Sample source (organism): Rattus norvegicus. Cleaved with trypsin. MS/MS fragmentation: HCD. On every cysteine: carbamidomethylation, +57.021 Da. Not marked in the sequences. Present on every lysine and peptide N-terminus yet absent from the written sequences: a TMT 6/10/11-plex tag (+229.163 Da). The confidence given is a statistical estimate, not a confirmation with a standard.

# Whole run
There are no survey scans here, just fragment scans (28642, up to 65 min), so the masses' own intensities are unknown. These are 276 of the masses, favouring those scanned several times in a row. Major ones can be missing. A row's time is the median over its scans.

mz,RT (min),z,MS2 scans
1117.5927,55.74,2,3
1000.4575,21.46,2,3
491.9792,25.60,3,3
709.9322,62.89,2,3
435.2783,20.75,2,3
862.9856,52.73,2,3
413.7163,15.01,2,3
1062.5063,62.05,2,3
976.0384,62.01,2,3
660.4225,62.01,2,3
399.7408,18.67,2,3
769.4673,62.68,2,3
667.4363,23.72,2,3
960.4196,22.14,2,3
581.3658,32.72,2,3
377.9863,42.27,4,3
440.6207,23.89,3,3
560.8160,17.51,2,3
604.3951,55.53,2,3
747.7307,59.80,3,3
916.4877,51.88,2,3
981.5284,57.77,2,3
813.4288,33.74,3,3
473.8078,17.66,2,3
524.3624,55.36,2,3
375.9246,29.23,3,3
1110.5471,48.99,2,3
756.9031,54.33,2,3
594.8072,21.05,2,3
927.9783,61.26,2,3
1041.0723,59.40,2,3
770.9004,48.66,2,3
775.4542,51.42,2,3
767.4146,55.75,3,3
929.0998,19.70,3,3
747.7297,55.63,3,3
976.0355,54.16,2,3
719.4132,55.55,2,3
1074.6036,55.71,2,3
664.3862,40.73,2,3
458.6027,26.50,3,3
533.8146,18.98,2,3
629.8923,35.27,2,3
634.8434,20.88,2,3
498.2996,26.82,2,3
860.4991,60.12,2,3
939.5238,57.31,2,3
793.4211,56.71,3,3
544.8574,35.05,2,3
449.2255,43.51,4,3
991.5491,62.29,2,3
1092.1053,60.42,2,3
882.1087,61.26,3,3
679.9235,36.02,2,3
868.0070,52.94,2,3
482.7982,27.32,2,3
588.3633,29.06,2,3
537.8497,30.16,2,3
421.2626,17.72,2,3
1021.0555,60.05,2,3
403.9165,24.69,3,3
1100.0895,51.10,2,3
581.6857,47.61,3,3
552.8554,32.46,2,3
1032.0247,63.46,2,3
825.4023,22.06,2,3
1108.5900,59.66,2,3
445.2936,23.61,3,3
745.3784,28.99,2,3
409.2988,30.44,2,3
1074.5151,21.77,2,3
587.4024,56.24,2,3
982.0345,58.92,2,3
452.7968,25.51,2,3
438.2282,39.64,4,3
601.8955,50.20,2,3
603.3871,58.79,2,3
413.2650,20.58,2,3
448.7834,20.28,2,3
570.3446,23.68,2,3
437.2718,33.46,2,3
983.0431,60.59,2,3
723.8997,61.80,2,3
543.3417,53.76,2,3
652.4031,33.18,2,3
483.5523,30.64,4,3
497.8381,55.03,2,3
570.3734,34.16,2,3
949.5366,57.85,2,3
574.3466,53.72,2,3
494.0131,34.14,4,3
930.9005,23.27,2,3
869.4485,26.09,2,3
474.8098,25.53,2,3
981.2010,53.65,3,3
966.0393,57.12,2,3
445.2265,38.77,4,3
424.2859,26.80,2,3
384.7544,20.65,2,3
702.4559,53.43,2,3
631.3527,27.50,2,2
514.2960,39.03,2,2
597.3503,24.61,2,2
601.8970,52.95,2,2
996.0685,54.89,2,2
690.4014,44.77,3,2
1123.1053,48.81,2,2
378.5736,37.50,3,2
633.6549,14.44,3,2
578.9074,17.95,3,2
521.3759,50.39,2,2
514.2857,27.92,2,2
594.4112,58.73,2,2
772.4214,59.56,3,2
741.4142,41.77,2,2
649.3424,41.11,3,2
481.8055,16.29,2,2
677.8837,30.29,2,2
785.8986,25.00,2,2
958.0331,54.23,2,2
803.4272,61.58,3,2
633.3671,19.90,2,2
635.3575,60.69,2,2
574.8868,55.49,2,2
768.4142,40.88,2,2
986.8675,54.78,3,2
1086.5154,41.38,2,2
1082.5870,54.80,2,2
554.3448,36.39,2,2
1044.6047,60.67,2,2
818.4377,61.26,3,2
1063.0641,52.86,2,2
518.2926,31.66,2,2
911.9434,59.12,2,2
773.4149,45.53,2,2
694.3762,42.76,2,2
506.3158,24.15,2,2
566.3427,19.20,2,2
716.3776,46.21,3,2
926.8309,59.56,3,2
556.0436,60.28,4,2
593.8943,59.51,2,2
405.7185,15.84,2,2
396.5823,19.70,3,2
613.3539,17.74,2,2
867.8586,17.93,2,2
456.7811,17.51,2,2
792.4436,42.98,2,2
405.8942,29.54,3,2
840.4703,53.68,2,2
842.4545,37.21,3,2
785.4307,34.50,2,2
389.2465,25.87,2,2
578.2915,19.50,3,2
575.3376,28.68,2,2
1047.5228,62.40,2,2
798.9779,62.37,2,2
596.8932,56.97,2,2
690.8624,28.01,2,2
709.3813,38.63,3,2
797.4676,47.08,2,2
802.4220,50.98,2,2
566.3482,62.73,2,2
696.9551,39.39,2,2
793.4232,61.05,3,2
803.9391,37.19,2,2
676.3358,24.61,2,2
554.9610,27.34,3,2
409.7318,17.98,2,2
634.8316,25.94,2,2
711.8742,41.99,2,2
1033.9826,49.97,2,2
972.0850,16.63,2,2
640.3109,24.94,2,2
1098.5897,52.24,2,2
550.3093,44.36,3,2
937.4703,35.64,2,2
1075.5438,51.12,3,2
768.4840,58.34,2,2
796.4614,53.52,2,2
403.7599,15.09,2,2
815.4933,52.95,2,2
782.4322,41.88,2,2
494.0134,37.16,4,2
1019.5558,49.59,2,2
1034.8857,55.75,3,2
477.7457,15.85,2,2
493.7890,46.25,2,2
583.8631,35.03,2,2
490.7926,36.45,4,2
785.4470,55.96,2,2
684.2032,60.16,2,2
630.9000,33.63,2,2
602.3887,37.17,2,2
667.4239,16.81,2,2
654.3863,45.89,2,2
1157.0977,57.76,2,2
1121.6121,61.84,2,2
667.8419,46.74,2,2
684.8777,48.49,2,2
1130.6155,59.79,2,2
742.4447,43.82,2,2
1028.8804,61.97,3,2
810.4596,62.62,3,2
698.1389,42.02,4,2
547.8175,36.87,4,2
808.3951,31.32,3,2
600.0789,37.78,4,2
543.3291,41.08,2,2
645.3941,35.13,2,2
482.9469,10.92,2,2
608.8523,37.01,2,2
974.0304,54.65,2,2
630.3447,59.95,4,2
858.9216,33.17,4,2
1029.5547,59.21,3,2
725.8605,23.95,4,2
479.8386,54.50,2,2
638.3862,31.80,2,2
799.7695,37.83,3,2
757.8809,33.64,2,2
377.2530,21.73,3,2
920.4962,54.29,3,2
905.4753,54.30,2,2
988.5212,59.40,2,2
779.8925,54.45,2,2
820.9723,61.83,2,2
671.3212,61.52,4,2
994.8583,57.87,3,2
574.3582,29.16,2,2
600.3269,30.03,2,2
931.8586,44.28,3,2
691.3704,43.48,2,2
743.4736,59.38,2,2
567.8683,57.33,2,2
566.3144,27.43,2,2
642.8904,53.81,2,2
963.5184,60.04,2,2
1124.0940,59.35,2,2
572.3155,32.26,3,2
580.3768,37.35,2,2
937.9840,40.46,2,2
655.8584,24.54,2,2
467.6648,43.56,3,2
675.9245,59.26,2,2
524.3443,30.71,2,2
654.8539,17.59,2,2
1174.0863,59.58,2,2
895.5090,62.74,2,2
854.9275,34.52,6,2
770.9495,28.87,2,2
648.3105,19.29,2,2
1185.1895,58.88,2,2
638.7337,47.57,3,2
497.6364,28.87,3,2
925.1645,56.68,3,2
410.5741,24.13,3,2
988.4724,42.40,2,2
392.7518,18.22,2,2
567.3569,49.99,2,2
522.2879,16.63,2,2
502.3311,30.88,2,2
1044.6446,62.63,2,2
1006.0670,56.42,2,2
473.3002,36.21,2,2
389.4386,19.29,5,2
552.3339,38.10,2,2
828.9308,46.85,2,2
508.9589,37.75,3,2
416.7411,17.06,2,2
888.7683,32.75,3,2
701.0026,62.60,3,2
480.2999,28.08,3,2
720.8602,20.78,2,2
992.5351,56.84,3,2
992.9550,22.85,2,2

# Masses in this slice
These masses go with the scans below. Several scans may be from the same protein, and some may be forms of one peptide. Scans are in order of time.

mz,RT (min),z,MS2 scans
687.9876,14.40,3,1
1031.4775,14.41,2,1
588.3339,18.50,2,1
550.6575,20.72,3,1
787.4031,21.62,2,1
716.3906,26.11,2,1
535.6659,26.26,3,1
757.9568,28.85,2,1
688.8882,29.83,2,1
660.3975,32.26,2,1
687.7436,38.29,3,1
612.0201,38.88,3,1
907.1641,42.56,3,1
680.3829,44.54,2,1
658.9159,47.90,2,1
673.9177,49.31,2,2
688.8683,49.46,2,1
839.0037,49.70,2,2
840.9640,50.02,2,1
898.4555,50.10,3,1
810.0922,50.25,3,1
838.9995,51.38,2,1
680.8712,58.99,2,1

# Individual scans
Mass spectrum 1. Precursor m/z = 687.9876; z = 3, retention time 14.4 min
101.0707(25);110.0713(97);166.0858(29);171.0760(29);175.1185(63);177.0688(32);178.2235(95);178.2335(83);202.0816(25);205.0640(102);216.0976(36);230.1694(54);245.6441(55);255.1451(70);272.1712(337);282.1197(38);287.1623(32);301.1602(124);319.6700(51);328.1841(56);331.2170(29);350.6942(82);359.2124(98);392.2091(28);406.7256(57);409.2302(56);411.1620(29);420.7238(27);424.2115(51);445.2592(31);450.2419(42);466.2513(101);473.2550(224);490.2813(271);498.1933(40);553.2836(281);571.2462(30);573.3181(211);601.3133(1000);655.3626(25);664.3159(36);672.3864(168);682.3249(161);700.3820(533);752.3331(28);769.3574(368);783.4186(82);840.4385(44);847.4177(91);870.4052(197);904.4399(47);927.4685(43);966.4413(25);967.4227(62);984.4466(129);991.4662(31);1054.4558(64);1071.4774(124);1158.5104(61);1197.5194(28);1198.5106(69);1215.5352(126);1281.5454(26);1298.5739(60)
Best hit: ENQVM[Oxidation]GSSNTSESGHPR
Estimated confidence: near certain, 99%
Fragment assignments:
  175.1185 y1
  272.1712 y2
  409.2302 y3
  466.2513 y4
  553.2836 y5
  682.3249 y6
  769.3574 y7
  870.4052 y8
  984.4466 y9
  1071.4774 y10
  1158.5104 y11
  1215.5352 y12
  359.2124 b1
  473.2550 b2
  601.3133 b3
  700.3820 b4
  847.4177 b5
  904.4399 b6
  991.4662 b7
  255.1451 y2-NH3
  664.3159 y6-H2O
  752.3331 y7-NH3
  966.4413 y9-H2O
  967.4227 y9-NH3
  1054.4558 y10-NH3
  571.2462 y11-NH3++
  1197.5194 y12-H2O
  1198.5106 y12-NH3
  1298.5739 y13-CH4SO
  783.4186 b5-CH4SO
  840.4385 b6-CH4SO
  927.4685 b7-CH4SO
  331.2170 a1
  445.2592 a2
  573.3181 a3
  672.3864 a4
  177.0688 int M[Oxidation]G-CO
  202.0816 int SN
  205.0640 int M[Oxidation]G
  216.0976 int NT
  282.1197 int SGH
  411.1620 int ESGH
  101.0707 imm. Q
  110.0713 imm. H
  230.1694 intact tag

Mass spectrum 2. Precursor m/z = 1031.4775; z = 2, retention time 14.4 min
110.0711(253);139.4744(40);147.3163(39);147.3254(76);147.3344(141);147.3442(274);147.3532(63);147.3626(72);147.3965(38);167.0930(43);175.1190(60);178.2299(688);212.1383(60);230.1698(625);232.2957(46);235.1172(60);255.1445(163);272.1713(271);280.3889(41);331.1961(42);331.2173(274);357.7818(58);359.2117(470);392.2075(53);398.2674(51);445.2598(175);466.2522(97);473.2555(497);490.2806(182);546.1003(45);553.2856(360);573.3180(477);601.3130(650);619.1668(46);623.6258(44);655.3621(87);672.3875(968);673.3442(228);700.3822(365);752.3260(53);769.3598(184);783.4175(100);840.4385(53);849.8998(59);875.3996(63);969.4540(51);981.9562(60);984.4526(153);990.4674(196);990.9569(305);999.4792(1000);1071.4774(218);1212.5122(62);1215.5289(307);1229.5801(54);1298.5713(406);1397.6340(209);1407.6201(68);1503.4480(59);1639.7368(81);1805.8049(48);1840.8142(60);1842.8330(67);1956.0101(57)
Same neutral mass as scan 1, at another charge and at about the same time. The peaks in common include scan 1's y1, y2, y4, y5, y7, y9, y10 and y12.
Best hit: ENQVM[Oxidation]GSSNTSESGHPR
Estimated confidence: near certain, 99%
Fragment assignments:
  175.1190 y1
  272.1713 y2
  466.2522 y4
  553.2856 y5
  769.3598 y7
  984.4526 y9
  1071.4774 y10
  1215.5289 y12
  359.2117 b1
  473.2555 b2
  601.3130 b3
  700.3822 b4
  255.1445 y2-NH3
  392.2075 y3-NH3
  752.3260 y7-NH3
  1298.5713 y13-CH4SO
  1397.6340 y14-CH4SO
  1639.7368 y16-CH4SO
  783.4175 b5-CH4SO
  840.4385 b6-CH4SO
  331.2173 a1
  445.2598 a2
  573.3180 a3
  672.3875 a4
  999.4792 parent-CH4SO++
  235.1172 int HP
  110.0711 imm. H
  230.1698 intact tag

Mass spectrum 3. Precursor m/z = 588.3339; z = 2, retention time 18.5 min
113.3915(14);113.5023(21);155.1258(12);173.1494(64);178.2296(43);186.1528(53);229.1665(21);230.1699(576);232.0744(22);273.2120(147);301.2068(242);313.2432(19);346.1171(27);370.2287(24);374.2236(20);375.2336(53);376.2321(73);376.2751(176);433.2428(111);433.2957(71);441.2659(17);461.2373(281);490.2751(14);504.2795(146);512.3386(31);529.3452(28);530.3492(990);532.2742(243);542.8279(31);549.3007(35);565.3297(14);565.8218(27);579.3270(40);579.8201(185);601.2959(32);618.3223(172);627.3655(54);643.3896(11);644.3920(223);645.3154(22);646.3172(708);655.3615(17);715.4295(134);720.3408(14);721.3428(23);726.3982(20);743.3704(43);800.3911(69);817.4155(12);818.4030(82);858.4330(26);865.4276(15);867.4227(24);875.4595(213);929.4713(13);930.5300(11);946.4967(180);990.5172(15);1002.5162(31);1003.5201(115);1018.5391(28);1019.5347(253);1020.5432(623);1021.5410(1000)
Best hit: ACANPGK
Estimated confidence: near certain, 99%
Fragment assignments:
  376.2751 y1
  433.2957 y2
  530.3492 y3
  644.3920 y4
  715.4295 y5
  875.4595 y6
  301.2068 b1
  461.2373 b2
  532.2742 b3
  646.3172 b4
  743.3704 b5
  800.3911 b6
  512.3386 y3-H2O
  627.3655 y4-NH3
  858.4330 y6-NH3
  273.2120 a1
  433.2428 a2
  504.2795 a3
  618.3223 a4
  579.3270 parent-H2O++
  579.8201 parent-NH3++
  232.0744 int CA
  346.1171 int CAN
  230.1699 intact tag

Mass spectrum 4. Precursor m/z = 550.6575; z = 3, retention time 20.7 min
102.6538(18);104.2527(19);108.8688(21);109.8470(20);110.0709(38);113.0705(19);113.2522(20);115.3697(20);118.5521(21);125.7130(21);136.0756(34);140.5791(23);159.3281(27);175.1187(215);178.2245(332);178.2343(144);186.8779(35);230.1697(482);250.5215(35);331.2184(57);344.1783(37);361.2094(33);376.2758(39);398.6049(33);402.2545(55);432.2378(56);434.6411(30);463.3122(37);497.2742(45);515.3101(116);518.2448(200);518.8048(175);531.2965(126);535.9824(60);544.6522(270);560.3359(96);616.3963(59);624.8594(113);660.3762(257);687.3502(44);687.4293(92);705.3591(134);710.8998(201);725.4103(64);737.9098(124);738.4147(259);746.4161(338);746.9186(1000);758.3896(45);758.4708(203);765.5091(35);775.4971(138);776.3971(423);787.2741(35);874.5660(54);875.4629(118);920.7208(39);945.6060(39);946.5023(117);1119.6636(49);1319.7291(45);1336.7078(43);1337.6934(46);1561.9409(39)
Best hit: TAESSAVAATKR
Estimated confidence: near certain, 99%
Fragment assignments:
  175.1187 y1
  775.4971 y5
  874.5660 y6
  945.6060 y7
  1119.6636 y9
  560.3359 y9++
  624.8594 y10++
  660.3762 y11++
  331.2184 b1
  402.2545 b2
  531.2965 b3
  705.3591 b5
  776.3971 b6
  875.4629 b7
  946.5023 b8
  616.3963 y3-NH3
  687.4293 y4-NH3
  758.4708 y5-NH3
  687.3502 b5-H2O
  758.3896 b6-H2O
  544.6522 parent-H2O+++
  230.1697 intact tag

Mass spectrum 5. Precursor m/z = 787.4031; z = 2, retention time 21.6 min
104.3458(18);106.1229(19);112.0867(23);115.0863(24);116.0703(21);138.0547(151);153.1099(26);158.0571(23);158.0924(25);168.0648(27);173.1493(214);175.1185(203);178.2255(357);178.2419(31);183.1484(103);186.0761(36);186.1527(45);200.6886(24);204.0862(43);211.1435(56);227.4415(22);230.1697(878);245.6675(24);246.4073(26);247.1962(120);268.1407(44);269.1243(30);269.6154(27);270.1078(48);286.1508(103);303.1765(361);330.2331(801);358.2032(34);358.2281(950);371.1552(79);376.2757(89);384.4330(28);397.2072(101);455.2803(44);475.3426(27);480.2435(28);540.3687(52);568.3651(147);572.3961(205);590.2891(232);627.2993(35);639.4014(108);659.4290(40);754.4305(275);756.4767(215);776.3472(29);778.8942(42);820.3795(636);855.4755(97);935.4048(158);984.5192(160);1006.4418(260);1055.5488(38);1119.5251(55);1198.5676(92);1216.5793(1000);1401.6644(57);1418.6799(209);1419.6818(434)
Best hit: QPIADTEASEQR
Estimated confidence: near certain, 99%
Fragment assignments:
  175.1185 y1
  303.1765 y2
  590.2891 y5
  820.3795 y7
  935.4048 y8
  1006.4418 y9
  1119.5251 y10
  1216.5793 y11
  358.2281 b1
  455.2803 b2
  568.3651 b3
  639.4014 b4
  754.4305 b5
  855.4755 b6
  984.5192 b7
  1055.5488 b8
  158.0924 y1-NH3
  286.1508 y2-NH3
  1198.5676 y11-H2O
  330.2331 a1
  540.3687 a3
  778.8942 parent-NH3++
  183.1484 int PI-CO
  211.1435 int PI
  397.2072 int PIAD
  627.2993 int PIADTE
  112.0867 imm. R-NH3
  230.1697 intact tag

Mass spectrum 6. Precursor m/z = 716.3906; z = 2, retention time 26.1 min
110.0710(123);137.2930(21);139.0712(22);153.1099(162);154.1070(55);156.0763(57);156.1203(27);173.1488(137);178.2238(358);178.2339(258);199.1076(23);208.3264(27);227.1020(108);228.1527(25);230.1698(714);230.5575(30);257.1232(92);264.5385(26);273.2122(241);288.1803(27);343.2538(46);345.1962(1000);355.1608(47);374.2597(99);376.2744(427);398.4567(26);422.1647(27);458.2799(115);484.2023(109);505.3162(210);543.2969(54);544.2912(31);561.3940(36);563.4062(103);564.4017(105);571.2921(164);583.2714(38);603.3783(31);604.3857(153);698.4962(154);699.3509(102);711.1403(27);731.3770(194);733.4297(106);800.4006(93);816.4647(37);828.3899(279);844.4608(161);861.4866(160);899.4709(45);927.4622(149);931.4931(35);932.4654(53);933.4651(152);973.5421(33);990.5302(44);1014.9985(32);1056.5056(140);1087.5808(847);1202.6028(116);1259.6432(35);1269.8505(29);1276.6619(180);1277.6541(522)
Best hit: DPEQEVEK
Estimated confidence: near certain, 99%
Fragment assignments:
  376.2744 y1
  505.3162 y2
  604.3857 y3
  733.4297 y4
  861.4866 y5
  990.5302 y6
  1087.5808 y7
  544.2912 y7++
  345.1962 b1
  571.2921 b3
  699.3509 b4
  828.3899 b5
  927.4622 b6
  1056.5056 b7
  844.4608 y5-NH3
  543.2969 a3
  800.4006 a5
  899.4709 a6
  199.1076 int PE-CO
  227.1020 int PE
  355.1608 int PEQ
  484.2023 int PEQE
  583.2714 int PEQEV
  230.1698 intact tag

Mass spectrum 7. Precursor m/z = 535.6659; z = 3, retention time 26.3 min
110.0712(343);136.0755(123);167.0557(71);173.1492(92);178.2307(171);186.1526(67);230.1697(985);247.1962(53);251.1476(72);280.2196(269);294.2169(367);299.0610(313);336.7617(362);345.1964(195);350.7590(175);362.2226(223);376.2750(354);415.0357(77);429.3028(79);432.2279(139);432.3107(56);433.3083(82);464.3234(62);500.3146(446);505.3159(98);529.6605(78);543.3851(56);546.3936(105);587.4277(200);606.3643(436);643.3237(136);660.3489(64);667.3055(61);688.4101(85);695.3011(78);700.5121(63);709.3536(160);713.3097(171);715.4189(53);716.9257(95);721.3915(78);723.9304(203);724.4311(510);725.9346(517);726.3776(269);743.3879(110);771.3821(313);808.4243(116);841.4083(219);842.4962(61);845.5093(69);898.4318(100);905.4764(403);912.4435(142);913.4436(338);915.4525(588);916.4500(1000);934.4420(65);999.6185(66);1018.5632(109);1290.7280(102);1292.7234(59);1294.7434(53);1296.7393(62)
Best hit: KLPSDTEK
Estimated confidence: near certain, 99%
Fragment assignments:
  376.2750 y1
  505.3159 y2
  606.3643 y3
  721.3915 y4
  808.4243 y5
  905.4764 y6
  1018.5632 y7
  587.4277 b1
  294.2169 b1++
  700.5121 b2
  350.7590 b2++
  999.6185 b5
  500.3146 b5++
  529.6605 parent-H2O+++
  230.1697 intact tag

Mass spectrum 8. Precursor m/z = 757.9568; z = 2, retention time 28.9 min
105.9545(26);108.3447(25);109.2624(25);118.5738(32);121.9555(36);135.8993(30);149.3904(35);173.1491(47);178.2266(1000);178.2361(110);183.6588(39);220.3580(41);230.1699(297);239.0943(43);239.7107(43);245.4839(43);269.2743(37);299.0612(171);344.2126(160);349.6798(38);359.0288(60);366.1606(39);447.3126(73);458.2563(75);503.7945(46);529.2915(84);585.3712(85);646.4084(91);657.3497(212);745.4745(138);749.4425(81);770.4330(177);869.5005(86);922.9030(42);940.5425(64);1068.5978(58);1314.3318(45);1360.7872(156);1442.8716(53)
Best hit: NNAQIVAQAK
Estimated confidence: near certain, 99%
Fragment assignments:
  447.3126 y2
  646.4084 y4
  745.4745 y5
  344.2126 b1
  458.2563 b2
  529.2915 b3
  657.3497 b4
  770.4330 b5
  869.5005 b6
  940.5425 b7
  1068.5978 b8
  749.4425 parent-NH3++
  230.1699 intact tag

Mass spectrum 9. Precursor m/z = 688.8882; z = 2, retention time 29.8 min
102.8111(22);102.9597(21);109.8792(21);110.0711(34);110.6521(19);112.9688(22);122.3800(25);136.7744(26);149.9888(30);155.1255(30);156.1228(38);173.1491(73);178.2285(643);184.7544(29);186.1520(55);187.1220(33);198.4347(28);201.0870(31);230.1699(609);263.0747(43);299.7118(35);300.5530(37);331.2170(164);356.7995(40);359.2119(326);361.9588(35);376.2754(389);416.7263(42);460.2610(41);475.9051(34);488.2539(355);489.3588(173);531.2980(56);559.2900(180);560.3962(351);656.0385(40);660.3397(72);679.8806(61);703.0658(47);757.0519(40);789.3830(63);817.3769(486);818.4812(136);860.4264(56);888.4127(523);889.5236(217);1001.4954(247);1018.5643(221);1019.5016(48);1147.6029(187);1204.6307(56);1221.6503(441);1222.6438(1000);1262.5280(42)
Best hit: EEAEEALK
Estimated confidence: near certain, 99%
Fragment assignments:
  376.2754 y1
  489.3588 y2
  560.3962 y3
  818.4812 y5
  889.5236 y6
  1018.5643 y7
  359.2119 b1
  488.2539 b2
  559.2900 b3
  817.3769 b5
  888.4127 b6
  1001.4954 b7
  331.2170 a1
  460.2610 a2
  531.2980 a3
  789.3830 a5
  679.8806 parent-H2O++
  201.0870 int EA
  230.1699 intact tag

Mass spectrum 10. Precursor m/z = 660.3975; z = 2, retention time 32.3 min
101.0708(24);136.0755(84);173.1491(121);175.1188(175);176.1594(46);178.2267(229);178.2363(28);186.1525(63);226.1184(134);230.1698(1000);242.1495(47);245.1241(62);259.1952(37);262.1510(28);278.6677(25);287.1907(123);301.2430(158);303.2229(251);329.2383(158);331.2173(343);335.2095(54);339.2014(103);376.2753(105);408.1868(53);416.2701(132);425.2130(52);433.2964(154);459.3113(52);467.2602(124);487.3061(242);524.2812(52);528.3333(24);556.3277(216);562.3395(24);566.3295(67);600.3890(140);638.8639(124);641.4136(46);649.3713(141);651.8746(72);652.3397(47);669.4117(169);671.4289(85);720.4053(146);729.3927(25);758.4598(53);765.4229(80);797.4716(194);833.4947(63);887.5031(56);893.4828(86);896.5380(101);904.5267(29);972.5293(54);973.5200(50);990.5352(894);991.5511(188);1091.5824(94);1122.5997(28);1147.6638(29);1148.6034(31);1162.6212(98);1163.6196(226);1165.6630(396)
Best hit: VSAIASEGK
Estimated confidence: near certain, 99%
Fragment assignments:
  376.2753 y1
  433.2964 y2
  562.3395 y3
  649.3713 y4
  720.4053 y5
  833.4947 y6
  904.5267 y7
  329.2383 b1
  416.2701 b2
  487.3061 b3
  600.3890 b4
  671.4289 b5
  758.4598 b6
  887.5031 b7
  301.2430 a1
  459.3113 a3
  230.1698 intact tag
Likely co-fragmented peptide: TPQIQVYSR, charge 2, m/z 660.88; its peaks: y1 175.1188, y2 262.1510, y3 425.2130, y4 524.2812, b3 556.3277, y5 652.3397, b4 669.4117, y6 765.4229, b5 797.4716, y7 893.4828, b6 896.5380, y8 990.5352

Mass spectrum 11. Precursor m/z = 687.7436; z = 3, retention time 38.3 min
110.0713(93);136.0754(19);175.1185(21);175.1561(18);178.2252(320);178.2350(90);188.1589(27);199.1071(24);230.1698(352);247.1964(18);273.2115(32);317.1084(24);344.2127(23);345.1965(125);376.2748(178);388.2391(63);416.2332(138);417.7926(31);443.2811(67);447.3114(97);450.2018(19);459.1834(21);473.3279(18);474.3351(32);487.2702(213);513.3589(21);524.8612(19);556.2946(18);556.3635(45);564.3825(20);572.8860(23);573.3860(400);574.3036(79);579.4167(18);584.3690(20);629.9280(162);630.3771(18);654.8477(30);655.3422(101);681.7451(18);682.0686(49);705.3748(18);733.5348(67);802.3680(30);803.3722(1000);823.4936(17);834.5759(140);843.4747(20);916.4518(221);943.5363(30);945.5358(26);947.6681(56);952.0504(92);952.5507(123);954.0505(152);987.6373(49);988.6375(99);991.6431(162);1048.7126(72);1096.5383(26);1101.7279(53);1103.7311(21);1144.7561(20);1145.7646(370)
Best hit: DAASNDIPTLTKK
Estimated confidence: near certain, 99%
Fragment assignments:
  376.2748 y1
  733.5348 y2
  834.5759 y3
  417.7926 y3++
  947.6681 y4
  474.3351 y4++
  1048.7126 y5
  524.8612 y5++
  1145.7646 y6
  573.3860 y6++
  629.9280 y7++
  823.4936 y11++
  345.1965 b1
  416.2332 b2
  487.2702 b3
  574.3036 b4
  803.3722 b6
  916.4518 b7
  843.4747 b12++
  564.3825 y6-H2O++
  556.2946 b4-H2O
  1096.5383 b9-H2O
  388.2391 a2
  681.7451 parent-H2O+++
  682.0686 parent-NH3+++
  199.1071 int PT
  317.1084 int SND
  230.1698 intact tag

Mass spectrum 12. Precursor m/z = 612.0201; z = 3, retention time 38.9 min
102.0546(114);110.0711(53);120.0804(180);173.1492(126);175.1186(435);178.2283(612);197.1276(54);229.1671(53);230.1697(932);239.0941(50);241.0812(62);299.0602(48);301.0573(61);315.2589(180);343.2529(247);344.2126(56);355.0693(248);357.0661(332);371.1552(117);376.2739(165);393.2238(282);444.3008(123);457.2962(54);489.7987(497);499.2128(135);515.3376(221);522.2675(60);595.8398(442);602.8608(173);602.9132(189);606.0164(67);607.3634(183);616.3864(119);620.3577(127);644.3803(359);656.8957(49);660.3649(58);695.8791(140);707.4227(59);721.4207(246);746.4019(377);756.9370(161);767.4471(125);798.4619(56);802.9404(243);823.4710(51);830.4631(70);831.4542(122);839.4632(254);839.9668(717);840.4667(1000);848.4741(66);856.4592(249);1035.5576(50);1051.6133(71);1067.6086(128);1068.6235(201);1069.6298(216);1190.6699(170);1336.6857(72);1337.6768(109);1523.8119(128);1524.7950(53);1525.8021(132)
Best hit: ITAEPDKVEAFR
Estimated confidence: near certain, 99%
Fragment assignments:
  175.1186 y1
  393.2238 y3
  522.2675 y4
  489.7987 y6++
  1190.6699 y8
  595.8398 y8++
  660.3649 y9++
  695.8791 y10++
  746.4019 y11++
  343.2529 b1
  444.3008 b2
  515.3376 b3
  644.3803 b4
  856.4592 b6
  607.3634 b7++
  656.8957 b8++
  721.4207 b9++
  756.9370 b10++
  830.4631 b11++
  315.2589 a1
  616.3864 a4
  606.0164 parent-H2O+++
  102.0546 imm. E
  120.0804 imm. F
  230.1697 intact tag

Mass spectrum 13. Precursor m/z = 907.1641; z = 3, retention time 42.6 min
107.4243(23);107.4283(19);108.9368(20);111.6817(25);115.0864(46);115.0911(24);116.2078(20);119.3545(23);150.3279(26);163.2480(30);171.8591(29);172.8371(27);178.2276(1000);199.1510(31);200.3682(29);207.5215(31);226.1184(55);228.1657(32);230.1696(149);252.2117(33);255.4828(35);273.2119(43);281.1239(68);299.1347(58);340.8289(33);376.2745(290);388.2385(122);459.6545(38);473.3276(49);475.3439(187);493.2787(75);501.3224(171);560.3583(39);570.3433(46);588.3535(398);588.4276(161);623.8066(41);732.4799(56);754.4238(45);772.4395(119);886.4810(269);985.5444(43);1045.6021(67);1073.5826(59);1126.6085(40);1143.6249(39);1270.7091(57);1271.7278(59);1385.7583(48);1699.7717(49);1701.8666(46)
Best hit: ASISPSNVSALEPQTEM[Oxidation]GSIVK
Estimated confidence: very likely, 90%
Fragment assignments:
  376.2745 y1
  475.3439 y2
  588.4276 y3
  732.4799 y5
  388.2385 b2
  501.3224 b3
  588.3535 b4
  772.4395 b6
  886.4810 b7
  985.5444 b8
  1143.6249 b10
  1045.6021 y8-CH4SO
  1270.7091 y10-CH4SO
  570.3433 b4-H2O
  754.4238 b6-H2O
  273.2119 a1
  473.3276 a3
  560.3583 a4
  226.1184 int PQ
  281.1239 int PSN-H2O
  299.1347 int PSN
  230.1696 intact tag

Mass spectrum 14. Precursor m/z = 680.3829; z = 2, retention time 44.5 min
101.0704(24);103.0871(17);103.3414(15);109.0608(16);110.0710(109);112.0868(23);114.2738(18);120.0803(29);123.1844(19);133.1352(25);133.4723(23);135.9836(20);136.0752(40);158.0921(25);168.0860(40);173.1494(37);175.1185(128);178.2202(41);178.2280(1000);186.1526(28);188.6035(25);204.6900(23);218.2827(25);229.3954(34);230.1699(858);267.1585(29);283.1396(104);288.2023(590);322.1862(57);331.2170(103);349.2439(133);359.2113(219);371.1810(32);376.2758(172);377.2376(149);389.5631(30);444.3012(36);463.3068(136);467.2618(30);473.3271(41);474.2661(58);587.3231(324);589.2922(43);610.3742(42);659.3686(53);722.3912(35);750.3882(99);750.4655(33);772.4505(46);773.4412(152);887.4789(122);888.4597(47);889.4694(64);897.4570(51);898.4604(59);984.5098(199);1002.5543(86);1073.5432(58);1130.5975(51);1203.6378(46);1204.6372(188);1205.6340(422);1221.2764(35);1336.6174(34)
Best hit: ELDYFSK
Estimated confidence: near certain, 99%
Fragment assignments:
  376.2758 y1
  463.3068 y2
  610.3742 y3
  773.4412 y4
  888.4597 y5
  359.2113 b1
  587.3231 b3
  750.3882 b4
  897.4570 b5
  984.5098 y6-NH3
  331.2170 a1
  444.3012 a2
  722.3912 a4
  120.0803 imm. F
  136.0752 imm. Y
  230.1699 intact tag

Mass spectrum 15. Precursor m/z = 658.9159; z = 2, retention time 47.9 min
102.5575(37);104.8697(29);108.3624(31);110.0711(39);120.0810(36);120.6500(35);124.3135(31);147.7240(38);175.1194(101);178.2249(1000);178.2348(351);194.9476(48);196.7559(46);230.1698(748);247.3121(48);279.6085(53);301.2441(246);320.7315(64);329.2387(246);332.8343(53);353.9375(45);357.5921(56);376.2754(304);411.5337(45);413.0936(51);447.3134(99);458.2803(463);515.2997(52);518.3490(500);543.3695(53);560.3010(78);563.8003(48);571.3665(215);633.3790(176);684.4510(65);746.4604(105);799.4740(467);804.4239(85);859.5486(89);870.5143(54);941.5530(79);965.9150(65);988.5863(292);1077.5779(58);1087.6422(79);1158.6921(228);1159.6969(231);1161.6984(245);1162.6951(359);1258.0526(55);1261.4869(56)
Best hit: VELLDAAK
Estimated confidence: near certain, 99%
Fragment assignments:
  376.2754 y1
  447.3134 y2
  518.3490 y3
  633.3790 y4
  746.4604 y5
  859.5486 y6
  988.5863 y7
  329.2387 b1
  458.2803 b2
  571.3665 b3
  684.4510 b4
  799.4740 b5
  870.5143 b6
  941.5530 b7
  301.2441 a1
  543.3695 a3
  230.1698 intact tag

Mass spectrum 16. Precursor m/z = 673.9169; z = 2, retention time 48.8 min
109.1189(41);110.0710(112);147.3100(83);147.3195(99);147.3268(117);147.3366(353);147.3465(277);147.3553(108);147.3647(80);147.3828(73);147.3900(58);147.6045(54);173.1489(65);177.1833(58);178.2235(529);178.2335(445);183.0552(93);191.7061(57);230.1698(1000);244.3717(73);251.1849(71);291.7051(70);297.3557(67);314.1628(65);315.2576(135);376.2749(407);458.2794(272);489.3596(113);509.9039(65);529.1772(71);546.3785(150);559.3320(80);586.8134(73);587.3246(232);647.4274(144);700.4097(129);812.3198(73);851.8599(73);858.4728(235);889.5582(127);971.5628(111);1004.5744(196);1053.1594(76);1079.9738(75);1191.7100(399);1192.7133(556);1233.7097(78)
Best hit: IN[Deamidated]ELTGIK
Estimated confidence: near certain, 99%
Fragment assignments:
  376.2749 y1
  489.3596 y2
  546.3785 y3
  647.4274 y4
  889.5582 y6
  1004.5744 y7
  458.2794 b2
  587.3246 b3
  700.4097 b4
  858.4728 b6
  971.5628 b7
  315.2576 a1
  559.3320 a3
  230.1698 intact tag

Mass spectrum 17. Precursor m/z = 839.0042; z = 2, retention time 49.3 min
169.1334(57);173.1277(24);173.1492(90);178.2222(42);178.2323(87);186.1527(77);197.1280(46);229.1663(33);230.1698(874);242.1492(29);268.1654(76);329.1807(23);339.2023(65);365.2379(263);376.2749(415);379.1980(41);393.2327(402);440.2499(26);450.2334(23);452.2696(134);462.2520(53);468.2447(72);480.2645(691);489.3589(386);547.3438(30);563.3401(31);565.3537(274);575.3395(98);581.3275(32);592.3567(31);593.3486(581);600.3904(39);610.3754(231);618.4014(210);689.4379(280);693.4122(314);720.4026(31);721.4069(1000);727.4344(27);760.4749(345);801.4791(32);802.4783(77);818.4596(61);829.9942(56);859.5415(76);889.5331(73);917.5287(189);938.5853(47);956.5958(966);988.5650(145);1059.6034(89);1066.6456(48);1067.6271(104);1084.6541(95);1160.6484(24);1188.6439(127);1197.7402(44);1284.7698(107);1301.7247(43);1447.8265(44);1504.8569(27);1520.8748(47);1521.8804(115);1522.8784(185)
Best hit: YSLQPVAAELK
Estimated confidence: near certain, 99%
Fragment assignments:
  376.2749 y1
  489.3589 y2
  618.4014 y3
  689.4379 y4
  760.4749 y5
  859.5415 y6
  956.5958 y7
  1084.6541 y8
  1197.7402 y9
  1284.7698 y10
  393.2327 b1
  480.2645 b2
  593.3486 b3
  721.4069 b4
  818.4596 b5
  917.5287 b6
  988.5650 b7
  1059.6034 b8
  1188.6439 b9
  1301.7247 b10
  600.3904 y3-H2O
  938.5853 y7-H2O
  1066.6456 y8-H2O
  1067.6271 y8-NH3
  462.2520 b2-H2O
  575.3395 b3-H2O
  365.2379 a1
  452.2696 a2
  565.3537 a3
  693.4122 a4
  889.5331 a6
  1160.6484 a9
  829.9942 parent-H2O++
  169.1334 int PV-CO
  197.1280 int PV
  242.1492 int LQ
  268.1654 int PVA
  329.1807 int SLQ
  339.2023 int LQP
  468.2447 int PVAAE
  581.3275 int PVAAEL
  230.1698 intact tag

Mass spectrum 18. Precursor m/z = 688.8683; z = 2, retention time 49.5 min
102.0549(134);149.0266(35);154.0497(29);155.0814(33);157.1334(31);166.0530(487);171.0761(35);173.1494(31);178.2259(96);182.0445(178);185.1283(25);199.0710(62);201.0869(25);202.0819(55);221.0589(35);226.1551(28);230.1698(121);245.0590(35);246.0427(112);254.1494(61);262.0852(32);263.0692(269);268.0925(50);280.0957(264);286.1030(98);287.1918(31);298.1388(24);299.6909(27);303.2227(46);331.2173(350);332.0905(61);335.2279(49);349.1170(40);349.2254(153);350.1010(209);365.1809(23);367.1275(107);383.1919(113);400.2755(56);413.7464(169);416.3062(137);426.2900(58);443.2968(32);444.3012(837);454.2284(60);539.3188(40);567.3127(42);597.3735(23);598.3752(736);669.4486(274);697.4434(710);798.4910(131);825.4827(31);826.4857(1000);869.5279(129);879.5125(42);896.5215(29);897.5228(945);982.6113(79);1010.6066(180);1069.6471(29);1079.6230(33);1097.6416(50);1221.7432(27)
Best hit: TLPGVEALSNM[Oxidation]
Estimated confidence: near certain, 99%
Fragment assignments:
  166.0530 y1
  280.0957 y2
  367.1275 y3
  331.2173 b1
  444.3012 b2
  598.3752 b4
  697.4434 b5
  826.4857 b6
  897.5228 b7
  1010.6066 b8
  1097.6416 b9
  262.0852 y2-H2O
  263.0692 y2-NH3
  349.1170 y3-H2O
  350.1010 y3-NH3
  426.2900 b2-H2O
  879.5125 b7-H2O
  1079.6230 b9-H2O
  303.2227 a1
  416.3062 a2
  669.4486 a5
  798.4910 a6
  869.5279 a7
  982.6113 a8
  1069.6471 a9
  155.0814 int PG
  157.1334 int AL-CO
  185.1283 int AL
  201.0869 int EA
  202.0819 int SN
  254.1494 int PGV
  383.1919 int PGVE
  454.2284 int PGVEA
  567.3127 int PGVEAL
  102.0549 imm. E
  230.1698 intact tag

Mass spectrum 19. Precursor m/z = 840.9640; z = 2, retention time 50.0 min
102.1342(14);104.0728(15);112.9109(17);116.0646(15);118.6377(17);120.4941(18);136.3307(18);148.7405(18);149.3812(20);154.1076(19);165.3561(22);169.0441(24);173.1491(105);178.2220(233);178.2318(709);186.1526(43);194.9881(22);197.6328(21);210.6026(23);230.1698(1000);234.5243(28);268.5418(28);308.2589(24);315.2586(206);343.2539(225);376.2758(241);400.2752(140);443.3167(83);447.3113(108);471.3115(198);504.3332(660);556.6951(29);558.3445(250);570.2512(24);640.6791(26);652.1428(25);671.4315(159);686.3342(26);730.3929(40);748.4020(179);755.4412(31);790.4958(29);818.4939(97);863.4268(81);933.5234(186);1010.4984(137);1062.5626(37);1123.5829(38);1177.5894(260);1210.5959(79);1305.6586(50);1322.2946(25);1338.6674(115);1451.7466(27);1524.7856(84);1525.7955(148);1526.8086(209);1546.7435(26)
Best hit: IGASLFDEDGAK
Estimated confidence: near certain, 99%
Fragment assignments:
  376.2758 y1
  447.3113 y2
  504.3332 y3
  748.4020 y5
  863.4268 y6
  1010.4984 y7
  1123.5829 y8
  1338.6674 y11
  343.2539 b1
  400.2752 b2
  471.3115 b3
  558.3445 b4
  671.4315 b5
  818.4939 b6
  933.5234 b7
  1062.5626 b8
  1177.5894 b9
  1305.6586 b11
  730.3929 y5-H2O
  315.2586 a1
  443.3167 a3
  790.4958 a6
  230.1698 intact tag

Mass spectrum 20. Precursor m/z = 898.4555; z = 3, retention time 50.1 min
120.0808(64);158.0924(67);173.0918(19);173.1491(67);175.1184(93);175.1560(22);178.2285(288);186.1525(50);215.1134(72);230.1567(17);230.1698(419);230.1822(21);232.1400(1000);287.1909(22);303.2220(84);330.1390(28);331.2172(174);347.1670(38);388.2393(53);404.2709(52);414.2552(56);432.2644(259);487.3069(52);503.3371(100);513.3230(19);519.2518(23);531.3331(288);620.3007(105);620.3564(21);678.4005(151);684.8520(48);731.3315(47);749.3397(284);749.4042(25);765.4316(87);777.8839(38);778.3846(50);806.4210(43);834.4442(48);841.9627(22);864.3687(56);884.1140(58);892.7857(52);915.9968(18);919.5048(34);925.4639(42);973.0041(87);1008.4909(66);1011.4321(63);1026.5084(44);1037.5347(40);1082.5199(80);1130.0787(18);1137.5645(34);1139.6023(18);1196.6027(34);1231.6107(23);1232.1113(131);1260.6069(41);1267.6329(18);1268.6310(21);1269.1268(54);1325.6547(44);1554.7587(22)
Best hit: TTVFSCTLGEKFDETTADGR
Estimated confidence: near certain, 99%
Fragment assignments:
  175.1184 y1
  232.1400 y2
  347.1670 y3
  519.2518 y5
  620.3007 y6
  749.3397 y7
  864.3687 y8
  1011.4321 y9
  684.8520 y10++
  1554.7587 y12
  777.8839 y12++
  1008.4909 y16++
  331.2172 b1
  432.2644 b2
  531.3331 b3
  678.4005 b4
  765.4316 b5
  925.4639 b6
  1026.5084 b7
  1139.6023 b8
  1196.6027 b9
  1325.6547 b10
  841.9627 b11++
  973.0041 b13++
  1037.5347 b14++
  1231.6107 b18++
  158.0924 y1-NH3
  215.1134 y2-NH3
  330.1390 y3-NH3
  731.3315 y7-H2O
  414.2552 b2-H2O
  513.3230 b3-H2O
  303.2220 a1
  404.2709 a2
  503.3371 a3
  892.7857 parent-NH3+++
  173.0918 int TA
  487.3069 int EK
  620.3564 int KFD
  749.4042 int EKFD
  120.0808 imm. F
  230.1698 intact tag
  778.3846 y12++ isotope

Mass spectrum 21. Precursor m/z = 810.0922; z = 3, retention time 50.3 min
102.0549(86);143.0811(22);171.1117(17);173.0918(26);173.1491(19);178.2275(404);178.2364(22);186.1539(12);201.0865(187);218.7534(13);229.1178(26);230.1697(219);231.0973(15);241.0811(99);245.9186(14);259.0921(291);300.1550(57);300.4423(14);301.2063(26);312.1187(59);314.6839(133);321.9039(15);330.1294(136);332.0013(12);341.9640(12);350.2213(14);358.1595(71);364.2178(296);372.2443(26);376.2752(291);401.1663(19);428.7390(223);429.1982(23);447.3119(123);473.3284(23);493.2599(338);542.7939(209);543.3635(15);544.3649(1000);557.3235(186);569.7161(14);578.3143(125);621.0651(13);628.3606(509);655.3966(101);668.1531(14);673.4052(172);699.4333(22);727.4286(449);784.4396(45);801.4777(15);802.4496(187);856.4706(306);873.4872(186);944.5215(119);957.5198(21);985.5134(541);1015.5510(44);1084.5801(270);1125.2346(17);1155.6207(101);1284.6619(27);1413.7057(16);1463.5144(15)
Best hit: AAGQAVEEVAEEAAAEEPAK
Estimated confidence: near certain, 99%
Fragment assignments:
  376.2752 y1
  447.3119 y2
  544.3649 y3
  673.4052 y4
  802.4496 y5
  873.4872 y6
  944.5215 y7
  1015.5510 y8
  301.2063 b1
  372.2443 b2
  557.3235 b4
  628.3606 b5
  727.4286 b6
  856.4706 b7
  985.5134 b8
  1084.5801 b9
  1155.6207 b10
  1284.6619 b11
  1413.7057 b12
  655.3966 y4-H2O
  784.4396 y5-H2O
  699.4333 a6
  957.5198 a8
  143.0811 int AA
  171.1117 int AV
  173.0918 int AE-CO
  201.0865 int AE
  229.1178 int VE
  231.0973 int EE-CO
  241.0811 int EE-H2O
  259.0921 int EE
  300.1550 int AVE
  312.1187 int AEE-H2O
  330.1294 int AEE
  358.1595 int VEE
  401.1663 int AEEA
  429.1982 int AVEE
  102.0549 imm. E
  230.1697 intact tag

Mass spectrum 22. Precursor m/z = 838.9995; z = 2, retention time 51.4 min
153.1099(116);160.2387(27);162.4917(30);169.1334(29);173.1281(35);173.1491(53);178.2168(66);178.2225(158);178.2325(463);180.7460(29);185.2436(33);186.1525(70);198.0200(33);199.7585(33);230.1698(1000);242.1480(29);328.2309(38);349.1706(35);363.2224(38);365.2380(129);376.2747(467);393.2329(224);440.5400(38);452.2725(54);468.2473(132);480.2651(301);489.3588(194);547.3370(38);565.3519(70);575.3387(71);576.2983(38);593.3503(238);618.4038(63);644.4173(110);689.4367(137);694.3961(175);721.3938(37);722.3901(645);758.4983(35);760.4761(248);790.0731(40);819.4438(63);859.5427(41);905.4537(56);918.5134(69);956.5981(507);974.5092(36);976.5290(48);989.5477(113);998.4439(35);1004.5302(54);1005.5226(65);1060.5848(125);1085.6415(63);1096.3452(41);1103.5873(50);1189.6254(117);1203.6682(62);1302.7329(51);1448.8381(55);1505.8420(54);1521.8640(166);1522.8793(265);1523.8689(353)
Same precursor as scan 17, but 2 min later. The peaks in common include scan 17's b3, y1, y2, y3, y4, y5, y6 and y7.
Best hit: YSLQPVAAELK
Estimated confidence: near certain, 99%
Fragment assignments:
  376.2747 y1
  489.3588 y2
  618.4038 y3
  689.4367 y4
  760.4761 y5
  859.5427 y6
  956.5981 y7
  393.2329 b1
  480.2651 b2
  593.3503 b3
  575.3387 b3-H2O
  365.2380 a1
  452.2725 a2
  565.3519 a3
  242.1480 int VAA
  468.2473 int PVAAE
  230.1698 intact tag

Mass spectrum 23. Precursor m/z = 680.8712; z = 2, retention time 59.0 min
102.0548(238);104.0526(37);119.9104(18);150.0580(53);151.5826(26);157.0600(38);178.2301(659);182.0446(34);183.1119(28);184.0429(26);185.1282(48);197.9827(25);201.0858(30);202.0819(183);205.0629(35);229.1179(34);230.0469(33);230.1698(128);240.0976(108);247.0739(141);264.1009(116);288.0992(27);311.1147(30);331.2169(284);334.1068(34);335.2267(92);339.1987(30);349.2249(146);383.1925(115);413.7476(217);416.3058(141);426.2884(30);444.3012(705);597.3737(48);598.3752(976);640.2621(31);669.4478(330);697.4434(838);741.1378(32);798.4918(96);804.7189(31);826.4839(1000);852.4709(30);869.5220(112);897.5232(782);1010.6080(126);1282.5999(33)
Relative to scan 18, this peptide measures about 15.99 Da lighter. Shared peaks include scan 18's b1, b2, b4, b5, b6, b7 and b8. Shifted by that mass: that scan's y1 to 150.0580, y2 to 264.1009.
Best hit: TLPGVEALSNM
Estimated confidence: near certain, 99%
Fragment assignments:
  150.0580 y1
  264.1009 y2
  331.2169 b1
  444.3012 b2
  598.3752 b4
  697.4434 b5
  826.4839 b6
  897.5232 b7
  1010.6080 b8
  247.0739 y2-NH3
  334.1068 y3-NH3
  426.2884 b2-H2O
  416.3058 a2
  669.4478 a5
  798.4918 a6
  869.5220 a7
  185.1282 int AL
  201.0858 int EA
  202.0819 int SN
  229.1179 int VE
  383.1925 int PGVE
  102.0548 imm. E
  104.0526 imm. M
  230.1698 intact tag

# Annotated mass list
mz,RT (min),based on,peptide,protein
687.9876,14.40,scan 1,ENQVM[Oxidation]GSSNTSESGHPR,Ct47b1
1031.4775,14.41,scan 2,ENQVM[Oxidation]GSSNTSESGHPR,Ct47b1
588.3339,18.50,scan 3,ACANPGK,Pgk2
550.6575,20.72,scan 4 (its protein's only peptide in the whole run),TAESSAVAATKR,Ndufa7 (rests on one peptide)
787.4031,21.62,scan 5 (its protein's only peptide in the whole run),QPIADTEASEQR,Nup188 (rests on one peptide)
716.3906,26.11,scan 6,DPEQEVEK,Srrt
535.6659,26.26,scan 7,KLPSDTEK,Rtn4
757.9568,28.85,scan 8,NNAQIVAQAK,Pgk2
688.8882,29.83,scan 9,EEAEEALK,Srrt
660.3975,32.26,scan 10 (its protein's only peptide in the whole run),VSAIASEGK,Nelfb (rests on one peptide)
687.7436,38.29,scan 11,DAASNDIPTLTKK,Rtn4
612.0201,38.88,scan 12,ITAEPDKVEAFR,Pgk2
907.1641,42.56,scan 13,ASISPSNVSALEPQTEM[Oxidation]GSIVK,Rtn4
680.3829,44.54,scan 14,ELDYFSK,Pgk2
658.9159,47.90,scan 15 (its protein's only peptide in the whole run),VELLDAAK,Renbp (rests on one peptide)
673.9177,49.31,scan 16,IN[Deamidated]ELTGIK,Psmc2
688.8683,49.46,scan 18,TLPGVEALSNM[Oxidation],Pgk2
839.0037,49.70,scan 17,YSLQPVAAELK,Pgk2
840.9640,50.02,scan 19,IGASLFDEDGAK,Pgk2
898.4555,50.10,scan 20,TTVFSCTLGEKFDETTADGR,Fabp5
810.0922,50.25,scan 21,AAGQAVEEVAEEAAAEEPAK,Ct47b1
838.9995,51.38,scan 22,YSLQPVAAELK,Pgk2
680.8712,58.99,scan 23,TLPGVEALSNM,Pgk2

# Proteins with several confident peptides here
- Scans 1, 2 and 21: 2 peptides of Cancer/testis antigen family 47, member B1 (Ct47b1, A0A0G2K8J5). These scans cover residues 143-159 and 212-231 of its 288 residues.
- Scans 3, 8, 12, 14, 17, 18, 19, 22 and 23: 7 peptides of Phosphoglycerate kinase (Pgk2, Q5XIV1). These scans cover residues 76-86, 107-113, 140-151, 193-199, 253-264, 323-332 and 407-417 of its 417 residues.
- Scans 6 and 9: 2 peptides of Arsenite-resistance protein 2 (Srrt, A0A8I6AM26). These scans cover residues 383-390 and 691-698 of its 874 residues.
- Scans 7, 11 and 13: 3 peptides of Reticulon-4 (Rtn4, Q9JK11). These scans cover residues 787-799, 919-940 and 951-958 of its 1163 residues.